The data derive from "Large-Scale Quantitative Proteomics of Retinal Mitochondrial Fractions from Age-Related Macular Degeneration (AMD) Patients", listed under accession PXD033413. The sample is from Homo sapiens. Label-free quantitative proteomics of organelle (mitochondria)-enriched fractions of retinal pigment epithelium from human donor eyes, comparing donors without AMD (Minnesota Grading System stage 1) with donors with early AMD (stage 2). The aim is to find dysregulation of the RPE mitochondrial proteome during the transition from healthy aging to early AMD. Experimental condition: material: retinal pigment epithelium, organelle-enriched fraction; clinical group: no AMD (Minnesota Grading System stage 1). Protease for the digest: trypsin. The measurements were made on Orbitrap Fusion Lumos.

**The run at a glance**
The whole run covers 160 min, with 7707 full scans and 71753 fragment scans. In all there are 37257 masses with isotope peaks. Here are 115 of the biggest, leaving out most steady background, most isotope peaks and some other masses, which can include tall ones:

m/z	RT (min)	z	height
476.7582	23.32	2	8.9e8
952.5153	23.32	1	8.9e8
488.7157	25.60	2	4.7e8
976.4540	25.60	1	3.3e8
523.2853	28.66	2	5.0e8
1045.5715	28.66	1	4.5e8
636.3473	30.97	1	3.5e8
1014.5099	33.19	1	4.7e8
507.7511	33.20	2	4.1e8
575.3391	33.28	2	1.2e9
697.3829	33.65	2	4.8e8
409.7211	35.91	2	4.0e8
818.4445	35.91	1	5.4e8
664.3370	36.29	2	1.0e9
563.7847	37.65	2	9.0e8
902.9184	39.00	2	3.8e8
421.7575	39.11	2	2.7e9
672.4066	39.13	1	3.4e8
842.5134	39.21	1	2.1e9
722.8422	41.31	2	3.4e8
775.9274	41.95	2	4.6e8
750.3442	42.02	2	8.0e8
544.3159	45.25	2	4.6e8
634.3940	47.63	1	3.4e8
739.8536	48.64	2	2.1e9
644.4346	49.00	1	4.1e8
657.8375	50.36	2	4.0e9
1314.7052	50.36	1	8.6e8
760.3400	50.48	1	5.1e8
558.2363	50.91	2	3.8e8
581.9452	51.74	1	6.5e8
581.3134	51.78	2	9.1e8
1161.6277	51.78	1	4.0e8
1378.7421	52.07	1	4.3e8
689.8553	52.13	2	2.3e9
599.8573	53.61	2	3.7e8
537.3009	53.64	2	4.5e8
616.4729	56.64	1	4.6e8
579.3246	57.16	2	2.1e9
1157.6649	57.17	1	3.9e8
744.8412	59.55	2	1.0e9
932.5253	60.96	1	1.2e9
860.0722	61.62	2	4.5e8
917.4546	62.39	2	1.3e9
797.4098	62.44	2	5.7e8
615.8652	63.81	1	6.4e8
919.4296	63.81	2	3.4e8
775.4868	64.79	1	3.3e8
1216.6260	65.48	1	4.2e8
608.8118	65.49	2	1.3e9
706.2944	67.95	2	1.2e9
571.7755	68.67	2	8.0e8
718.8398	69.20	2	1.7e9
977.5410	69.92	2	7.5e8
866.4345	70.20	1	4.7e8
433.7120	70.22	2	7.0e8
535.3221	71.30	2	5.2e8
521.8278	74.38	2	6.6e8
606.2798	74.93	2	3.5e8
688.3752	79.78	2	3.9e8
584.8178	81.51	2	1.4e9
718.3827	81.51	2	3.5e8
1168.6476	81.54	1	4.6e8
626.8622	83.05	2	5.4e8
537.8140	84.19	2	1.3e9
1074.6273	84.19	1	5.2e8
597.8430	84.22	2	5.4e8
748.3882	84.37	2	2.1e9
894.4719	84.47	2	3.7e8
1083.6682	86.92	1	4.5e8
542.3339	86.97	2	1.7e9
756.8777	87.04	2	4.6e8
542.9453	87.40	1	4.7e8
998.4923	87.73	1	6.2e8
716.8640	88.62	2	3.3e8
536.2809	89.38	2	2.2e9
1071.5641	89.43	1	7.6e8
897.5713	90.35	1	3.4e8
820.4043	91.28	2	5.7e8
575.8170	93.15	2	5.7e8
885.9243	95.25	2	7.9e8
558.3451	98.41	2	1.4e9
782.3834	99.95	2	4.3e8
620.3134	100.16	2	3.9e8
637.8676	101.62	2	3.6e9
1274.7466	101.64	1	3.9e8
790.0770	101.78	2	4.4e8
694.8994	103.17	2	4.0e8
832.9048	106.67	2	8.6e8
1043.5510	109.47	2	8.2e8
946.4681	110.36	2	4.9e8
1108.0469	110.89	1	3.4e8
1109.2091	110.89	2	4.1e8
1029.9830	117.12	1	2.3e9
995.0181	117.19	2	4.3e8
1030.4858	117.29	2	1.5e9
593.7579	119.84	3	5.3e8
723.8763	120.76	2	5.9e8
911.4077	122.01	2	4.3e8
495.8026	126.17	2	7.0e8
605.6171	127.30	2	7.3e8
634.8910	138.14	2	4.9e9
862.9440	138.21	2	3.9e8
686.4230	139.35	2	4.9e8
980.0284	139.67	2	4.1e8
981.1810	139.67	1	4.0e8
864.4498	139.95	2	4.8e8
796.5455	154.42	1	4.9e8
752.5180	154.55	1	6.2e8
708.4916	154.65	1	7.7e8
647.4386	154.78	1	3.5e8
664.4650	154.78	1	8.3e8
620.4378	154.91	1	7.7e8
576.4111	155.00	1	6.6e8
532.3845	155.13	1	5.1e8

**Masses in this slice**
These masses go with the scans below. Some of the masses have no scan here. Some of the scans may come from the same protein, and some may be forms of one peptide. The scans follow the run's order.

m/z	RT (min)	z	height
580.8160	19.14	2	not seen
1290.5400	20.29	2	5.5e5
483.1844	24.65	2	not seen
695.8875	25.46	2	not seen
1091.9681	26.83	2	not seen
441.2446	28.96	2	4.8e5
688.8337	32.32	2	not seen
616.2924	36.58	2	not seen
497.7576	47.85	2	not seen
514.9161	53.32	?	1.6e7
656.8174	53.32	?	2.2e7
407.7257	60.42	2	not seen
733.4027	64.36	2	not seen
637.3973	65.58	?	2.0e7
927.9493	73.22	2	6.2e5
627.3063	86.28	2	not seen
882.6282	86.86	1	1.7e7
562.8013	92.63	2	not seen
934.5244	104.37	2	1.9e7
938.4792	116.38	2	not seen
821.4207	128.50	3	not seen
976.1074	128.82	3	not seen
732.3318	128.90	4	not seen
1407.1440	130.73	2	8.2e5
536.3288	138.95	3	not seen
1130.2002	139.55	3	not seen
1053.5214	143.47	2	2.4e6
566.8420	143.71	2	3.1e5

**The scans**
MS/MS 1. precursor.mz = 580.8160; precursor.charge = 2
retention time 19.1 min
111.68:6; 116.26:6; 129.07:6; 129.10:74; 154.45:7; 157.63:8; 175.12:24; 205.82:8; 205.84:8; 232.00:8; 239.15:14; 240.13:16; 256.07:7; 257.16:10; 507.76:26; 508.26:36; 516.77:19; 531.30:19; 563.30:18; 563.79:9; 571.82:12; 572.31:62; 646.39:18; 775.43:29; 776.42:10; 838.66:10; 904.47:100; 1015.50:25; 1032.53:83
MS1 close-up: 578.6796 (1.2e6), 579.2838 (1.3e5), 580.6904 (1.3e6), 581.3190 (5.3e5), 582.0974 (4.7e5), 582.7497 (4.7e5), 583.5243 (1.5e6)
Explained peaks:
- 904.47: y7
- 1032.53: y8
- 572.31: precursor-NH3^2+
- 508.26: y8-NH3^2+
- 775.43: y6
- 507.76: y8-H2O^2+
- 1015.50: y8-NH3
- 175.12: y1
- 516.77: y8^2+
- 646.39: y5
- 240.13: b2-NH3
- 239.15: b2-H2O
- 571.82: precursor-H2O^2+
- 257.16: b2
Ranked matches:
#1 KQEEELTKR | 99%
Protein: UBX domain-containing protein 4 (UBXN4, Q92575)

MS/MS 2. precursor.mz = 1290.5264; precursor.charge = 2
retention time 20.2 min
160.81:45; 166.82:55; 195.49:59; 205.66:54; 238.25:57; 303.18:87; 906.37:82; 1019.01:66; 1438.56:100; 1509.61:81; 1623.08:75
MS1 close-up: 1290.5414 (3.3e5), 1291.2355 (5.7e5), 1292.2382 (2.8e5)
Explained peaks:
- 1438.56: y13
- 303.18: y2
- 906.37: y8
- 1509.61: y14
Ranked matches:
#1 SDTATGGESAGHATSSQEPSGC[+57.0215]SDQR | 60%
#2 other | 40%
Protein: UBX domain-containing protein 4 (UBXN4, Q92575), if the peptide is right

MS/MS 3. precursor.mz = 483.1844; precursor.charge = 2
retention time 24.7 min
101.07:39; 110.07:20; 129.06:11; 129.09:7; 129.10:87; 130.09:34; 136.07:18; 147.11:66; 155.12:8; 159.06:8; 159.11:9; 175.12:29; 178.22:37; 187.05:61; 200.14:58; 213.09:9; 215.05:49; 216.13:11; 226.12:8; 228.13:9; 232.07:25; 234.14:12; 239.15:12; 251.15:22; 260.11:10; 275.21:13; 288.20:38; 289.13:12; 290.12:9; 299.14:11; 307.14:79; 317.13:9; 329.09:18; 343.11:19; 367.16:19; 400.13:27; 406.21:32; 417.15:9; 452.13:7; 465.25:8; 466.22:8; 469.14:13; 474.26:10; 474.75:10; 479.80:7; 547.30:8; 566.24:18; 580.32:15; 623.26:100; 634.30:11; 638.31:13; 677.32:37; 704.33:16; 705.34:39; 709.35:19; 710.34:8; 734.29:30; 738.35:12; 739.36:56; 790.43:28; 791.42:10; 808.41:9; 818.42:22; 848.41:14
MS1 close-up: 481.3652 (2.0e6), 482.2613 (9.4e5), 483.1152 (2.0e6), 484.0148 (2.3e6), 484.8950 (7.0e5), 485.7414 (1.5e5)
Explained peaks:
- 623.26: y5
- 129.10: y1-H2O
- 307.14: y2
- 147.11: y1
- 130.09: y1-NH3
- 406.21: y3
- 734.29: y6
- 400.13: b4
- 232.07: b2
- 343.11: b3
- 329.09: internal-Q[-17.0265]GC[+57.0215]
- 566.24: y4
- 289.13: y2-H2O
- 290.12: y2-NH3
- 317.13: internal-GC[+57.0215]V
Ranked matches:
#1 C[+57.0215]AQ[-17.0265]GC[+57.0215]VC[+57.0215]K | 75%
#2 other | 25%
Protein: Metallothionein-1E (MT1E, P04732) (or a close relative), if the peptide is right

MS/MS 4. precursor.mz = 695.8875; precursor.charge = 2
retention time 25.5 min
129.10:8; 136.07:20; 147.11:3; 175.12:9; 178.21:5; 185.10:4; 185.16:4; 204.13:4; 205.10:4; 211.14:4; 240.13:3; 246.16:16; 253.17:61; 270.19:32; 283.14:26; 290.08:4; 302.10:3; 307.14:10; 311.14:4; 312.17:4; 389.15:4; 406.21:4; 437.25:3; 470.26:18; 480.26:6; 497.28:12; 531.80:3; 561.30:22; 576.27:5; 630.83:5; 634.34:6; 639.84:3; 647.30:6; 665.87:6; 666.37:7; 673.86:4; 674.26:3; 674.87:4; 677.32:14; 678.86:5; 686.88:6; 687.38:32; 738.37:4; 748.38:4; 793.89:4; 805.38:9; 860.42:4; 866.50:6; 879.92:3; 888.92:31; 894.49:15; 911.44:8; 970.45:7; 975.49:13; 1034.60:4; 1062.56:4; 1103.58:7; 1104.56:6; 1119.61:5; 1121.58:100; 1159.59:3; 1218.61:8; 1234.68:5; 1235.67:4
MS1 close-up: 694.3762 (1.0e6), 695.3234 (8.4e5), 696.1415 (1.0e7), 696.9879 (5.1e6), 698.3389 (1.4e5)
Explained peaks:
- 1121.58: y10
- 253.17: b2-NH3
- 270.19: b2
- 687.38: precursor-NH3^2+
- 561.30: y10^2+
- 136.07: imm(Y)
- 894.49: b7
- 497.28: y5
- 175.12: y1
- 911.44: y8
- 480.26: y5-NH3
- 1104.56: y10-NH3
- 634.34: y6
- 866.50: a7
- 686.88: precursor-H2O^2+
- 630.83: y11-NH3^2+
- 1119.61: b10
- 748.38: y7
- 312.17: y3-NH3
- 211.14: internal-PL
- 531.80: b9^2+
Ranked matches:
#1 LRPLYNHPAGPR | 99%
Protein: Mitochondrial pyruvate carrier 2 (MPC2, O95563)

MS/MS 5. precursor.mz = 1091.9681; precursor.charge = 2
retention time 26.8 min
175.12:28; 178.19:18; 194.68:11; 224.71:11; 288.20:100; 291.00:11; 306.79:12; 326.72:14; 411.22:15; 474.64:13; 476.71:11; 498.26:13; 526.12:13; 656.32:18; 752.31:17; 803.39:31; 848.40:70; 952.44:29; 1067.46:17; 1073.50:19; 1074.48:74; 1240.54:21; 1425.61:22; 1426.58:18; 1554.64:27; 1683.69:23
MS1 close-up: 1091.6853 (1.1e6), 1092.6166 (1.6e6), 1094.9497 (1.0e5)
Explained peaks:
- 288.20: y2
- 952.44: y8
- 175.12: y1
- 1554.64: y14
- 1683.69: y15
- 1425.61: y13
- 1067.46: y9
- 752.31: y6
Ranked matches:
#1 AGNEKEEGETADTVGC[+57.0215]C[+57.0215]SLR | 90%
Protein: DNA topoisomerase 1 (TOP1, P11387)

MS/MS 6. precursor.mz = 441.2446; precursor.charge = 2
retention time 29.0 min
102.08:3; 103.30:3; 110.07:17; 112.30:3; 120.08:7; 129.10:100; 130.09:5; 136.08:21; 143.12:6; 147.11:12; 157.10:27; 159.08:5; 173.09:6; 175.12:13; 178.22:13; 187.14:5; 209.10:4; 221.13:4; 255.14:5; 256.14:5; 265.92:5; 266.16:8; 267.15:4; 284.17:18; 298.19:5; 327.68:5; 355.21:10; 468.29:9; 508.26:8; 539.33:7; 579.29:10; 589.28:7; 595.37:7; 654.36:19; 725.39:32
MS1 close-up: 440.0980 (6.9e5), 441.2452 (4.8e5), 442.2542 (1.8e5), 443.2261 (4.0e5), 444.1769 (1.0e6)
Explained peaks:
- 129.10: a2
- 725.39: y7
- 157.10: b2
- 110.07: imm(H)
- 147.11: y1
- 355.21: y3
- 468.29: y4
- 539.33: y5
- 130.09: y1-NH3
- 209.10: internal-HA
Ranked matches:
#1 GVEGAIHAK | 90%
#2 GVEGAIAHK | 5%
Protein: TBC domain-containing protein kinase-like protein (TBCK, Q8TEA7)

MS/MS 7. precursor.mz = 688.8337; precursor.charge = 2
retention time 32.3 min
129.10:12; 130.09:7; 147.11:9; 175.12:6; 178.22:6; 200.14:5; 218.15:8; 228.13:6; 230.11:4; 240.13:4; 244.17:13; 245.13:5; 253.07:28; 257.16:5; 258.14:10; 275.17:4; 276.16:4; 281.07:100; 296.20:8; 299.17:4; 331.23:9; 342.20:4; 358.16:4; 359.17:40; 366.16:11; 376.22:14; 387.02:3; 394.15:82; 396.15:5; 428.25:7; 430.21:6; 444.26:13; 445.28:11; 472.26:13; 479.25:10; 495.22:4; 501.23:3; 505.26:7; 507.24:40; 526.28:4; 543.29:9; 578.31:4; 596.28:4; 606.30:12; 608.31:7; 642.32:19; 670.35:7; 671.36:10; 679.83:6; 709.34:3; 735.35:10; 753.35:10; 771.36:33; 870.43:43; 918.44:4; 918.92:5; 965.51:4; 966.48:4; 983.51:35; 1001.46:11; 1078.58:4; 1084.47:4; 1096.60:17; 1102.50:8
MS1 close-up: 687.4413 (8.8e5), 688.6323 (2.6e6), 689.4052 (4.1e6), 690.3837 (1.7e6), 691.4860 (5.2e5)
Explained peaks:
- 281.07: b2
- 394.15: b3
- 870.43: y7
- 507.24: b4
- 359.17: b6-H2O^2+
- 983.51: y8
- 771.36: y6
- 253.07: a2
- 642.32: y5
- 1096.60: y9
- 376.22: y3
- 129.10: y1-H2O
- 606.30: b5
- 1001.46: b8
- 366.16: a3
- 753.35: y6-H2O
- 735.35: b6
- 258.14: y2-NH3
- 479.25: a4
- 147.11: y1
- 1102.50: b9
- 505.26: y4
- 130.09: y1-NH3
- 679.83: precursor-H2O^2+
- 396.15: internal-EHE
- 257.16: y2-H2O
- 495.22: internal-VEHE
- 230.11: internal-TQ
- 966.48: y8-NH3
- 965.51: y8-H2O
- 578.31: a5
- 1078.58: y9-H2O
- 275.17: y2
- 342.20: internal-LVE
- 501.23: b8^2+
Ranked matches:
#1 C[+39.9949]HLLVEHETQK | 75%
#2 other | 25%
Protein: STE20-like serine/threonine-protein kinase (SLK, Q9H2G2) (or a close relative), if the peptide is right

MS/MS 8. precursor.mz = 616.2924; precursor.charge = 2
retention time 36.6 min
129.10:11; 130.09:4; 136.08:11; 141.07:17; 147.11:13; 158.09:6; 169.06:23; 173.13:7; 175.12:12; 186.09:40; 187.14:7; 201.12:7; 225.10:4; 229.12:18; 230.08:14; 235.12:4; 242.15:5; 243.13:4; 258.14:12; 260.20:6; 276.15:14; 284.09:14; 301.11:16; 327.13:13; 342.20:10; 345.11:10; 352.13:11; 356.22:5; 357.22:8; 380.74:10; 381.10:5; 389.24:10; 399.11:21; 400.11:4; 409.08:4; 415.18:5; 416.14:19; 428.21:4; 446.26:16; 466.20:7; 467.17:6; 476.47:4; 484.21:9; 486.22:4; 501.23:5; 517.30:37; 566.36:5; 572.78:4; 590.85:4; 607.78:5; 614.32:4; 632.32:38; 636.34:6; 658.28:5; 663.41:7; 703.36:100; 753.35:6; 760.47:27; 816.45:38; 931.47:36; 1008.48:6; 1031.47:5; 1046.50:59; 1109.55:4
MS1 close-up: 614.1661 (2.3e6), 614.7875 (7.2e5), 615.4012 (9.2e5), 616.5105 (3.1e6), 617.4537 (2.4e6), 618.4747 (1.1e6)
Explained peaks:
- 703.36: y7
- 1046.50: y10
- 186.09: b2
- 816.45: y8
- 632.32: y6
- 517.30: y5
- 931.47: y9
- 169.06: b2-NH3
- 399.11: b4-NH3
- 416.14: b4
- 446.26: y4
- 301.11: b3
- 276.15: y2
- 284.09: b3-NH3
- 230.08: internal-ND
- 147.11: y1
- 258.14: y2-H2O
- 129.10: y1-H2O
- 389.24: y3
- 345.11: internal-NDD
- 158.09: a2
- 607.78: precursor-NH3^2+
- 242.15: internal-AGL
- 415.18: internal-DDLA
- 614.32: y6-H2O
- 243.13: internal-LE
- 130.09: y1-NH3
Ranked matches:
#1 ANDDLADAGLEK | 99%
Protein: Ras-related GTP-binding protein C (RRAGC, Q9HB90) (or a close relative)
Likely interfering peptide: VEIMPPPPKPK (2+, m/z 616.86): b2 229.12, b3 342.20, y5 566.36, y6 663.41, y7 760.47

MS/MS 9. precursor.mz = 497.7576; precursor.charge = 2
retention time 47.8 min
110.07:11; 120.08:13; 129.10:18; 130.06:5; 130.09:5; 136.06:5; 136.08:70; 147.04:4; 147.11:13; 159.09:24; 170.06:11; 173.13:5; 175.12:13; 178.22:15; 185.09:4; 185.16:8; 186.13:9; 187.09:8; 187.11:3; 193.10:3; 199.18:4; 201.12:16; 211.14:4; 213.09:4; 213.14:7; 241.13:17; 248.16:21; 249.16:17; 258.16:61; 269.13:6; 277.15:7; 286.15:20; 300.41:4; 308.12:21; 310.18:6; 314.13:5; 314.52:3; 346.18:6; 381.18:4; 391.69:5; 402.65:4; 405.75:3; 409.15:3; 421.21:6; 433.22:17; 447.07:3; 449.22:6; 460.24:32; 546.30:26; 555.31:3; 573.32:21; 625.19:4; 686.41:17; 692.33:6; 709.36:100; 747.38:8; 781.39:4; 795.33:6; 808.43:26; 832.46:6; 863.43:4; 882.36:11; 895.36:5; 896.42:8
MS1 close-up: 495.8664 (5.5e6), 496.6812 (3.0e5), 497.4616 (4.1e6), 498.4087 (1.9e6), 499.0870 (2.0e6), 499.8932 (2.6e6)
Explained peaks:
- 709.36: y6
- 136.08: imm(Y)
- 258.16: a2
- 546.30: y5
- 808.43: y7
- 159.09: imm(W)
- 286.15: b2
- 433.22: y4
- 249.16: internal-YL-CO
- 201.12: internal-LS
- 175.12: y1
- 277.15: internal-YL
- 346.18: y3
- 692.33: y6-NH3
- 421.21: internal-YLSG
- 449.22: b3
- 173.13: internal-LS-CO
Ranked matches:
#1 WVYLSGNR | 99%
Protein: Chondroadherin-like protein (CHADL, Q6NUI6)

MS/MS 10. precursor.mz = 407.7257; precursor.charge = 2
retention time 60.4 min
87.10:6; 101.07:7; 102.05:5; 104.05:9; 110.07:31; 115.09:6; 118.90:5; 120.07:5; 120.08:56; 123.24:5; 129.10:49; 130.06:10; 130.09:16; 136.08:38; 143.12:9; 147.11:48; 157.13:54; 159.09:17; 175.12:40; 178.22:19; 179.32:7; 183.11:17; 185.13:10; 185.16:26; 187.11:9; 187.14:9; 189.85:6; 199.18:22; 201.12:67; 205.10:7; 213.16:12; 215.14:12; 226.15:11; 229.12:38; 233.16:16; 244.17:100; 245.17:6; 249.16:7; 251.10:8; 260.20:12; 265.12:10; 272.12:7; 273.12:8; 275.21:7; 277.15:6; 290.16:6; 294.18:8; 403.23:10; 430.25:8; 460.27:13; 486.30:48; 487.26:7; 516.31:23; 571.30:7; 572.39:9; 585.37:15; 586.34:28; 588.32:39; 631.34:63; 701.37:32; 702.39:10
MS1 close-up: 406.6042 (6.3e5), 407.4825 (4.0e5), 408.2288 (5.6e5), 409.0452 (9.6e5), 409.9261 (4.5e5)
Explained peaks:
- 244.17: y2
- 201.12: a2
- 129.10: y1-H2O
- 147.11: y1
- 229.12: b2
- 701.37: y6
- 586.34: y5
- 159.09: imm(W)
- 130.09: y1-NH3
- 226.15: y2-H2O
- 430.25: y3
- 272.12: internal-DVG
- 487.26: y4
Ranked matches:
#1 LDVGWPK | 99%
Protein: NHL repeat-containing protein 3 (NHLRC3, Q5JS37)

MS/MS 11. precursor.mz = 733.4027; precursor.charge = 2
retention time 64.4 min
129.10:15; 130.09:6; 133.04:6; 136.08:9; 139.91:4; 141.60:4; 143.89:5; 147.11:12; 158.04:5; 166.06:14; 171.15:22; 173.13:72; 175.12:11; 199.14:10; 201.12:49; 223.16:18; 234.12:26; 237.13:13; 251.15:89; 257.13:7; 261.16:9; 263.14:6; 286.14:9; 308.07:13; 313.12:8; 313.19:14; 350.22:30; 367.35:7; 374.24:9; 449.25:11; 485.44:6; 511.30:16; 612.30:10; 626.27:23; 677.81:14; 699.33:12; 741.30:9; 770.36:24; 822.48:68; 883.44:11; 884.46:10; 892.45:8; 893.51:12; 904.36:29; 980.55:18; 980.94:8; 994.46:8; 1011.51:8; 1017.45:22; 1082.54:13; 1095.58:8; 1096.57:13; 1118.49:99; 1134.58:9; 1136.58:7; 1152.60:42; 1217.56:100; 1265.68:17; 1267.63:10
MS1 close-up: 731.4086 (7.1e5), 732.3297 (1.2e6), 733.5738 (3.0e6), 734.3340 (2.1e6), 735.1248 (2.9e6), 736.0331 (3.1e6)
Explained peaks:
- 173.13: a2
- 822.48: y7
- 201.12: b2
- 1152.60: y11
- 980.55: y9
- 1265.68: y12
- 511.30: y4
- 129.10: y1-H2O
- 893.51: y8
- 147.11: y1
- 261.16: y2
- 374.24: y3
- 1134.58: y11-H2O
- 286.14: internal-LGD
- 1095.58: y10
- 130.09: y1-NH3
Ranked matches:
#1 SLLGDSAPTLHLNK | 99%
Protein: Arf-GAP domain and FG repeat-containing protein 1 (AGFG1, P52594)

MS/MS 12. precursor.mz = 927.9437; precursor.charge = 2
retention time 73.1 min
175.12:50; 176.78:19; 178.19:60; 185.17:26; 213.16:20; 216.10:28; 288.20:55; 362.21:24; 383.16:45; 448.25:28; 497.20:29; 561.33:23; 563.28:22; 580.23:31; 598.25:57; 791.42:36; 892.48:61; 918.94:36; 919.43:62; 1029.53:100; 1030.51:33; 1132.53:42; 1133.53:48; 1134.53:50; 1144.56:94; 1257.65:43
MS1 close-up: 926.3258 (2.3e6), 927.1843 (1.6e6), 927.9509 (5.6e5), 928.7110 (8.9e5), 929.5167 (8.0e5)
Explained peaks:
- 1029.53: y9
- 1144.56: y10
- 919.43: precursor-NH3^2+
- 892.48: y8
- 598.25: b6
- 175.12: y1
- 383.16: b4
- 1257.65: y11
- 791.42: y7
- 918.94: precursor-H2O^2+
- 580.23: b6-H2O
- 497.20: b5
- 216.10: internal-NT
- 448.25: y4
- 561.33: y5
Ranked matches:
#1 DN[-17.0265]GLNTLDHTTEISVSR | 60%
#2 DNGLN[-17.0265]TLDHTTEISVSR | 10%
#3 other | 30%
Protein: Dystrobrevin beta (DTNB, O60941), if the peptide is right

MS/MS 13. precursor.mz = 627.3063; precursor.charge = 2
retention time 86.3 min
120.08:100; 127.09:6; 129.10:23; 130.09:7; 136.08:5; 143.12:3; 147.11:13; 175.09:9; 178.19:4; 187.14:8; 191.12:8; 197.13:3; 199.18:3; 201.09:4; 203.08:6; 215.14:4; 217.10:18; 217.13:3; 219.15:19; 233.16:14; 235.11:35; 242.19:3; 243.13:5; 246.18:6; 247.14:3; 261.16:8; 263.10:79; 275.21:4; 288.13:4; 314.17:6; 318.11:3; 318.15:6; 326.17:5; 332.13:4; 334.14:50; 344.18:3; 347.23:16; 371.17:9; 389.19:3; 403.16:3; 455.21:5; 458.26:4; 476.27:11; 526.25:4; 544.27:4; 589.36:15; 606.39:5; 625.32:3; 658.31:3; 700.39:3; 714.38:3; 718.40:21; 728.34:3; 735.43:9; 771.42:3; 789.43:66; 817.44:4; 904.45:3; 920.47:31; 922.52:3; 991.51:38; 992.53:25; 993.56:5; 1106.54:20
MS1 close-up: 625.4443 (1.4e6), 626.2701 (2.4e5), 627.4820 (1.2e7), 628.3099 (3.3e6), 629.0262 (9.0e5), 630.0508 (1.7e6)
Explained peaks:
- 120.08: imm(F)
- 263.10: b2
- 789.43: y7
- 334.14: b3
- 991.51: y9
- 235.11: a2
- 920.47: y8
- 129.10: y1-H2O
- 718.40: y6
- 1106.54: y10
- 347.23: y3
- 589.36: y5
- 147.11: y1
- 476.27: y4
- 175.09: internal-AM-CO
- 130.09: y1-NH3
- 246.18: y2
- 203.08: internal-AM
- 314.17: internal-AEL
- 243.13: internal-EL
- 326.17: internal-LET-H2O
- 201.09: internal-AE
- 458.26: y4-H2O
- 332.13: internal-MAE
- 215.14: internal-EL-CO
- 771.42: y7-H2O
- 700.39: y6-H2O
- 344.18: internal-LET
- 403.16: internal-AMAE
- 318.11: internal-DAM
Ranked matches:
#1 FDAMAELETVK | 99%
Protein: Retinol-binding protein 3 (RBP3, P10745)

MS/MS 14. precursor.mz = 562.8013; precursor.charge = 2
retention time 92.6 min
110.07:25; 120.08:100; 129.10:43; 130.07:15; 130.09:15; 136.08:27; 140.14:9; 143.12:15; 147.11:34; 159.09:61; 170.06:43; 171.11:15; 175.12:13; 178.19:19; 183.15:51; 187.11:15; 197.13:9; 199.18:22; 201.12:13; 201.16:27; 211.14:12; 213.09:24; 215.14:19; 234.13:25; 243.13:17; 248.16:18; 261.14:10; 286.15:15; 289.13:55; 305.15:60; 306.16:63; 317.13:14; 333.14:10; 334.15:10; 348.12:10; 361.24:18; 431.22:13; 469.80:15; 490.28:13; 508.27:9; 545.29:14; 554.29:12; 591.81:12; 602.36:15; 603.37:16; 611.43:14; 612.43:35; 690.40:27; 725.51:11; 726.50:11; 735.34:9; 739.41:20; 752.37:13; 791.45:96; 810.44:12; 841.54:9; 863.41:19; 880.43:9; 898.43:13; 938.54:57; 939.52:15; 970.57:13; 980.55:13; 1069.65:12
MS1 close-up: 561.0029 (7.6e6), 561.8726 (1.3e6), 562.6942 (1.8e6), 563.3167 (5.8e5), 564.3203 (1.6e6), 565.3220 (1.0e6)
Explained peaks:
- 120.08: imm(F)
- 791.45: y7
- 306.16: a2
- 159.09: imm(W)
- 129.10: y1-H2O
- 147.11: y1
- 690.40: y6
- 361.24: y3
- 248.16: y2
- 603.37: y5
- 130.09: y1-NH3
- 490.28: y4
- 554.29: precursor-NH3^2+
- 334.15: b2
Ranked matches:
#1 WFTSLELTK | 99%
Protein: Wolframin (WFS1, O76024)

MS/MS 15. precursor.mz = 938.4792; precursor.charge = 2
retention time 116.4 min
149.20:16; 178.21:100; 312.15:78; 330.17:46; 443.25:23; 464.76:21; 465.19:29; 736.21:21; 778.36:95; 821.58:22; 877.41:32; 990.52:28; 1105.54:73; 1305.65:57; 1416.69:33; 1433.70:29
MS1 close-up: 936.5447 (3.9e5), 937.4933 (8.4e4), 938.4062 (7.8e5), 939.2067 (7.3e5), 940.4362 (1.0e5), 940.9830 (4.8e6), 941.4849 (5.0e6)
Explained peaks:
- 778.36: y7
- 312.15: b3-H2O
- 1105.54: y10
- 1305.65: y12
- 330.17: b3
- 1416.69: y13-NH3
- 1433.70: y13
- 990.52: y9
- 443.25: b4
Ranked matches:
#1 DTILQTVDLVSQETGEK | 90%
Protein: STE20-like serine/threonine-protein kinase (SLK, Q9H2G2)

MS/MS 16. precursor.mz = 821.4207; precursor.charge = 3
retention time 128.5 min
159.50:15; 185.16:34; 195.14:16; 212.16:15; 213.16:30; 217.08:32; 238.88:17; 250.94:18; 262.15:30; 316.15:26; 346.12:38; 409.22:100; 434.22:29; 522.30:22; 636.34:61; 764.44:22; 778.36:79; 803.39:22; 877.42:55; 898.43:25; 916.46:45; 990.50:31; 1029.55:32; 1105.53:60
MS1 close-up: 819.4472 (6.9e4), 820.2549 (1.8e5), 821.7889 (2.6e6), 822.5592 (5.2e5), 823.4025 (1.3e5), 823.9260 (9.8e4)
Relative to scan 15, the neutral mass is about 586.30 Da heavier. The peaks in common include scan 15's y7, y9 and y10. Shifted by that mass: that scan's b3 to 916.46 (b8 here), b4 to 1029.55 (b9 here).
Explained peaks:
- 778.36: y7
- 1105.53: y10
- 877.42: y8
- 916.46: b8
- 346.12: b3
- 185.16: internal-LV-CO
- 1029.55: b9
- 217.08: b2
- 990.50: y9
- 213.16: internal-LV
- 434.22: y4
- 316.15: y3-NH3
- 803.39: b7
Ranked matches:
#1 SEEIKDTILQTVDLVSQETGEK | 90%
Protein: STE20-like serine/threonine-protein kinase (SLK, Q9H2G2)

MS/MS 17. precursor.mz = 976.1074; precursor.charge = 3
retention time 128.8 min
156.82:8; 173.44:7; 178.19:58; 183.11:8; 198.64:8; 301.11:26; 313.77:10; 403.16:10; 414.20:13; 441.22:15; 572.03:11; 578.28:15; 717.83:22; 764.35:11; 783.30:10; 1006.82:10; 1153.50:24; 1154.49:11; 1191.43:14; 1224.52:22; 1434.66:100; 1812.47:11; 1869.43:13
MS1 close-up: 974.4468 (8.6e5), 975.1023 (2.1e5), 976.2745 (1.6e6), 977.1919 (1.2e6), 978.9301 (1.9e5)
Explained peaks:
- 1434.66: y11
- 301.11: b3
- 1153.50: y8
- 1224.52: y9
- 717.83: y11^2+
- 441.22: y3
- 578.28: y4
- 414.20: b4
- 764.35: y5
Ranked matches:
#1 GENLFAITDEGMDVPLAMEEWHHER | 90%
Protein: Peptidase inhibitor 16 (PI16, Q6UXB8)

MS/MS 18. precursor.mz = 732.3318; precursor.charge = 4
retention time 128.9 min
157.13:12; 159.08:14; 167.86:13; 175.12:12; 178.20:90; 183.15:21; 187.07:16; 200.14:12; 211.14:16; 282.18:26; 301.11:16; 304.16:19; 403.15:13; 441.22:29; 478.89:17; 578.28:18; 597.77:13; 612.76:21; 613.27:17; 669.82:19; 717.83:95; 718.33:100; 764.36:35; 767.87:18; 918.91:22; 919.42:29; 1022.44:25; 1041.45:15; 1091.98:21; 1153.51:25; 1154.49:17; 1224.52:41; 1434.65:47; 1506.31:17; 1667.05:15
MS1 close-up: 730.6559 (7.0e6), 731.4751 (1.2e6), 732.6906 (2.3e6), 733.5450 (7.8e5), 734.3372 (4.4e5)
Same neutral mass as scan 17, in a different charge state and at about the same time. Shared peaks include scan 17's b3, y3, y4, y5, y9, y11 and y11^2+.
Explained peaks:
- 718.33: y11^2+ M+1
- 717.83: y11^2+
- 1434.65: y11
- 1224.52: y9
- 764.36: y5
- 919.42: y15^2+ M+1
- 441.22: y3
- 282.18: internal-PLA
- 1022.44: y7
- 918.91: y15^2+
- 612.76: y9^2+
- 183.15: internal-PL-CO
- 304.16: y2
- 578.28: y4
- 478.89: y11^3+
- 301.11: b3
- 211.14: internal-PL
- 187.07: b2
- 159.08: a2
- 175.12: y1
Ranked matches:
#1 GENLFAITDEGMDVPLAMEEWHHER | 90%
Protein: Peptidase inhibitor 16 (PI16, Q6UXB8)

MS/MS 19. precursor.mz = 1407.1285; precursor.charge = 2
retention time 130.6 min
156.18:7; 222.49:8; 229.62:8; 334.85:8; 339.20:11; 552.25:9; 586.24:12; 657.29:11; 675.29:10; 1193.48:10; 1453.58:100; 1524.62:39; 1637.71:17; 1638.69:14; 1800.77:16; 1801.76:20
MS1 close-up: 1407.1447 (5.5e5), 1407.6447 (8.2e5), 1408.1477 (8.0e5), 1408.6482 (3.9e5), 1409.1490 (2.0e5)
Explained peaks:
- 1453.58: y12
- 1524.62: y13
- 1637.71: y14
- 1800.77: y15
- 586.24: b7-H2O
- 339.20: internal-PLQ
- 657.29: b8-H2O
- 1193.48: y10
- 675.29: b8
Ranked matches:
#1 SATASDAAPLQYLAPYSGC[+57.0215]SMGEYFR | 60%
#2 other | 40%
Protein: ATP synthase F(1) complex subunit alpha, mitochondrial (ATP5F1A, P25705), if the peptide is right

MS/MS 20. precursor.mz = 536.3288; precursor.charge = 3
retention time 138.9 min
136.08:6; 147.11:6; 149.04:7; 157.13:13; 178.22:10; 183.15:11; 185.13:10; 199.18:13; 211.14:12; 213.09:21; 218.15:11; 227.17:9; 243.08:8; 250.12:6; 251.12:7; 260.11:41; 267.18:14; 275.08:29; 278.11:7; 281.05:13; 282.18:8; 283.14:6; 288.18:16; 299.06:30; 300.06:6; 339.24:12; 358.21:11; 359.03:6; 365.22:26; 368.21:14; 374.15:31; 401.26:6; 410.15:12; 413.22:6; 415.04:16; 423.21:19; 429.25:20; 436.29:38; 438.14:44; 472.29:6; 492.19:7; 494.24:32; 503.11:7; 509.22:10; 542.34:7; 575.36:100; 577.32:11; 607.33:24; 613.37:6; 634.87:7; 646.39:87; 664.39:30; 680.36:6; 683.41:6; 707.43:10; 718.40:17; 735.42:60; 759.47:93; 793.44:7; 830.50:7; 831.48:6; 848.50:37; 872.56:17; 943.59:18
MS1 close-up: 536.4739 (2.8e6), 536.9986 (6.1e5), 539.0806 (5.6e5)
Explained peaks:
- 575.36: y5
- 759.47: y7
- 646.39: y6
- 735.42: b7
- 436.29: b4
- 848.50: b8
- 494.24: internal-PPPMA
- 664.39: b6
- 365.22: y3
- 607.33: internal-PPPMAI
- 429.25: internal-MAII
- 423.21: internal-PPPM
- 943.59: y9
- 872.56: y8
- 718.40: b7-NH3
- 288.18: y5^2+
- 267.18: b5^2+
- 368.21: b7^2+
- 157.13: internal-AI-CO
- 199.18: internal-II-CO
- 211.14: internal-IP
- 339.24: b3
- 358.21: internal-PLF
- 183.15: internal-IP-CO
- 218.15: y2
- 185.13: internal-AI
- 707.43: a7
- 227.17: internal-II
- 282.18: internal-IAP
- 634.87: y12^2+
- 830.50: b8-H2O
- 683.41: y13^2+
- 472.29: b9-H2O^2+
- 147.11: y1
- 413.22: internal-PMAI
- 613.37: b12-NH3^2+
- 831.48: b8-NH3
Ranked matches:
#1 KIPPPMAIIAPLFAK | 99%
Protein: Visual pigment-like receptor peropsin (RRH, O14718)

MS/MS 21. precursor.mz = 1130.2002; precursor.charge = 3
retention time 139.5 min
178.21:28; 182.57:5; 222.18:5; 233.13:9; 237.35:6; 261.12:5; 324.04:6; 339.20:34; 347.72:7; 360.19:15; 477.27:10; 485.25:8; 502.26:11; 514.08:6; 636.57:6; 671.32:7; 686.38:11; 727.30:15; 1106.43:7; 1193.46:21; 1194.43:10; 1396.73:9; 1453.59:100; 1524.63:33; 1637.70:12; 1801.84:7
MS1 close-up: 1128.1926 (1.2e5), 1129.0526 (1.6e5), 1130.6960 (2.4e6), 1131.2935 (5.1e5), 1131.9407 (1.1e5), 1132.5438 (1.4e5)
Explained peaks:
- 1453.59: y12
- 339.20: internal-PLQ
- 1524.63: y13
- 1193.46: y10
- 727.30: y12^2+
- 360.19: b3-H2O
- 1637.70: y14
- 686.38: internal-PLQYLA
- 502.26: internal-PLQY
- 477.27: b4
- 233.13: internal-PY-CO
- 485.25: y3
- 1106.43: y9
- 671.32: y5
- 261.12: internal-PY
Ranked matches:
#1 YTIVVSATASDAAPLQYLAPYSGC[+57.0215]SMGEYFR | 90%
Protein: ATP synthase F(1) complex subunit alpha, mitochondrial (ATP5F1A, P25705)

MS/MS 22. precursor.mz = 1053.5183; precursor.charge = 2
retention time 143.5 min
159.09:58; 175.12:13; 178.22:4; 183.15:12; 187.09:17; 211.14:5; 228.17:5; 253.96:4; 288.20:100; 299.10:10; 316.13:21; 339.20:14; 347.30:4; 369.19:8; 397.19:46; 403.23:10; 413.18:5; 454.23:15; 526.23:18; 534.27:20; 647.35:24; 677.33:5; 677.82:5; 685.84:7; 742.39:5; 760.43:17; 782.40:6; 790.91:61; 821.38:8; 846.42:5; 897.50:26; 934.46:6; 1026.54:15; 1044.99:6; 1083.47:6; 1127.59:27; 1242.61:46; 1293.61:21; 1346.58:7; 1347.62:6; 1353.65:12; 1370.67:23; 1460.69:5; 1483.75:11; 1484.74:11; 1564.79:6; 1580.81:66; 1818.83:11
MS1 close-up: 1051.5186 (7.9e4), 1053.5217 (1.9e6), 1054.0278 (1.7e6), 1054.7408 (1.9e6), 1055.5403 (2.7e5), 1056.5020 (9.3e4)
Explained peaks:
- 288.20: y2
- 1580.81: y13
- 790.91: y13^2+
- 159.09: imm(W)
- 1242.61: y10
- 397.19: b3
- 1127.59: y9
- 897.50: y7
- 647.35: y5
- 1370.67: y11
- 316.13: internal-WE
- 534.27: y4
- 526.23: b4
- 760.43: y6
- 454.23: internal-PLQD
- 1026.54: y8
- 339.20: internal-PLQ
- 175.12: y1
- 183.15: internal-PL-CO
- 1353.65: y11-NH3
- 1484.74: y12 M+1
- 1818.83: b15
- 1483.75: y12
- 403.23: y3
- 369.19: a3
- 685.84: y11^2+
- 782.40: y13-NH3^2+
- 1044.99: precursor-NH3^2+
- 677.33: y11-NH3^2+
- 742.39: y12^2+
- 211.14: internal-PL
- 846.42: b7-H2O
- 413.18: internal-WEP
Ranked matches:
#1 [-17.0265]-QVWEPLQDTEHLIMDLR | 99%
Protein: Retinol-binding protein 3 (RBP3, P10745)

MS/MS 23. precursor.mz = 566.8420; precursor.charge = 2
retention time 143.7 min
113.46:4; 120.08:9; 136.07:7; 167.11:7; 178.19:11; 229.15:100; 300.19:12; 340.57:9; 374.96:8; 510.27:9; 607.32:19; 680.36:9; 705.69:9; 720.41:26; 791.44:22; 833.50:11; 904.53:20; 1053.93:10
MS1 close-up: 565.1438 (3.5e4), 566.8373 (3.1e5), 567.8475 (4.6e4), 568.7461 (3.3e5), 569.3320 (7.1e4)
Explained peaks:
- 229.15: y2
- 720.41: b7
- 904.53: b9
- 607.32: b6
- 300.19: y3
- 833.50: b8
- 510.27: internal-PPMAI
Ranked matches:
#1 IPPPMAIIAPL | 85%
#2 other | 15%
Protein: Visual pigment-like receptor peropsin (RRH, O14718)

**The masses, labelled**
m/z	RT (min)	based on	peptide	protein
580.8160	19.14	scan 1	KQEEELTKR	UBXN4
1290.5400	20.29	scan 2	SDTATGGESAGHATSSQEPSGC[+57.0215]SDQR (uncertain)	UBXN4, if the peptide is right
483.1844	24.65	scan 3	C[+57.0215]AQ[-17.0265]GC[+57.0215]VC[+57.0215]K (uncertain)	MT1E (or a close relative), if the peptide is right
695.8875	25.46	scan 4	LRPLYNHPAGPR	MPC2
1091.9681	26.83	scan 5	AGNEKEEGETADTVGC[+57.0215]C[+57.0215]SLR	TOP1
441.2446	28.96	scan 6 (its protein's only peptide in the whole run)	GVEGAIHAK	TBCK (rests on one peptide)
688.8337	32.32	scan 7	C[+39.9949]HLLVEHETQK (uncertain)	SLK (or a close relative), if the peptide is right
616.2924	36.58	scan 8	ANDDLADAGLEK	RRAGC (or a close relative)
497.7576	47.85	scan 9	WVYLSGNR	CHADL
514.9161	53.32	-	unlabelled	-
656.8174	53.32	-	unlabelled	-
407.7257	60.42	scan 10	LDVGWPK	NHLRC3
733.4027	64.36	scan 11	SLLGDSAPTLHLNK	AGFG1
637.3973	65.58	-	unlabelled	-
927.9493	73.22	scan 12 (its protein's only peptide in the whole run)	DN[-17.0265]GLNTLDHTTEISVSR (uncertain)	DTNB, if the peptide is right (rests on one peptide)
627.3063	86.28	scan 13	FDAMAELETVK	RBP3
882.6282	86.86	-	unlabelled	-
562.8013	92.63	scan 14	WFTSLELTK	WFS1
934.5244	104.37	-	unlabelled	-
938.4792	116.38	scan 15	DTILQTVDLVSQETGEK	SLK
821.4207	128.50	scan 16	SEEIKDTILQTVDLVSQETGEK	SLK
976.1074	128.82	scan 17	GENLFAITDEGMDVPLAMEEWHHER	PI16
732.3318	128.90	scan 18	GENLFAITDEGMDVPLAMEEWHHER	PI16
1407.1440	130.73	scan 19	SATASDAAPLQYLAPYSGC[+57.0215]SMGEYFR (uncertain)	ATP5F1A, if the peptide is right
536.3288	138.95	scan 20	KIPPPMAIIAPLFAK	RRH
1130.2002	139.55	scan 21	YTIVVSATASDAAPLQYLAPYSGC[+57.0215]SMGEYFR	ATP5F1A
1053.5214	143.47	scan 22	[-17.0265]-QVWEPLQDTEHLIMDLR	RBP3
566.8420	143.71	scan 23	IPPPMAIIAPL	RRH

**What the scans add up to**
- Scans 13 and 22: 2 peptides of Retinol-binding protein 3 (RBP3, P10745). These scans cover residues 463-479 and 748-758 of its 1247 residues.
- Scans 15 and 16: 2 peptides of STE20-like serine/threonine-protein kinase (SLK, Q9H2G2). These scans cover residues 488-509 of its 1235 residues. Scan 7 may belong here too.
- Scans 20 and 23: 2 peptides of Visual pigment-like receptor peropsin (RRH, O14718). These scans cover residues 270-284 of its 337 residues.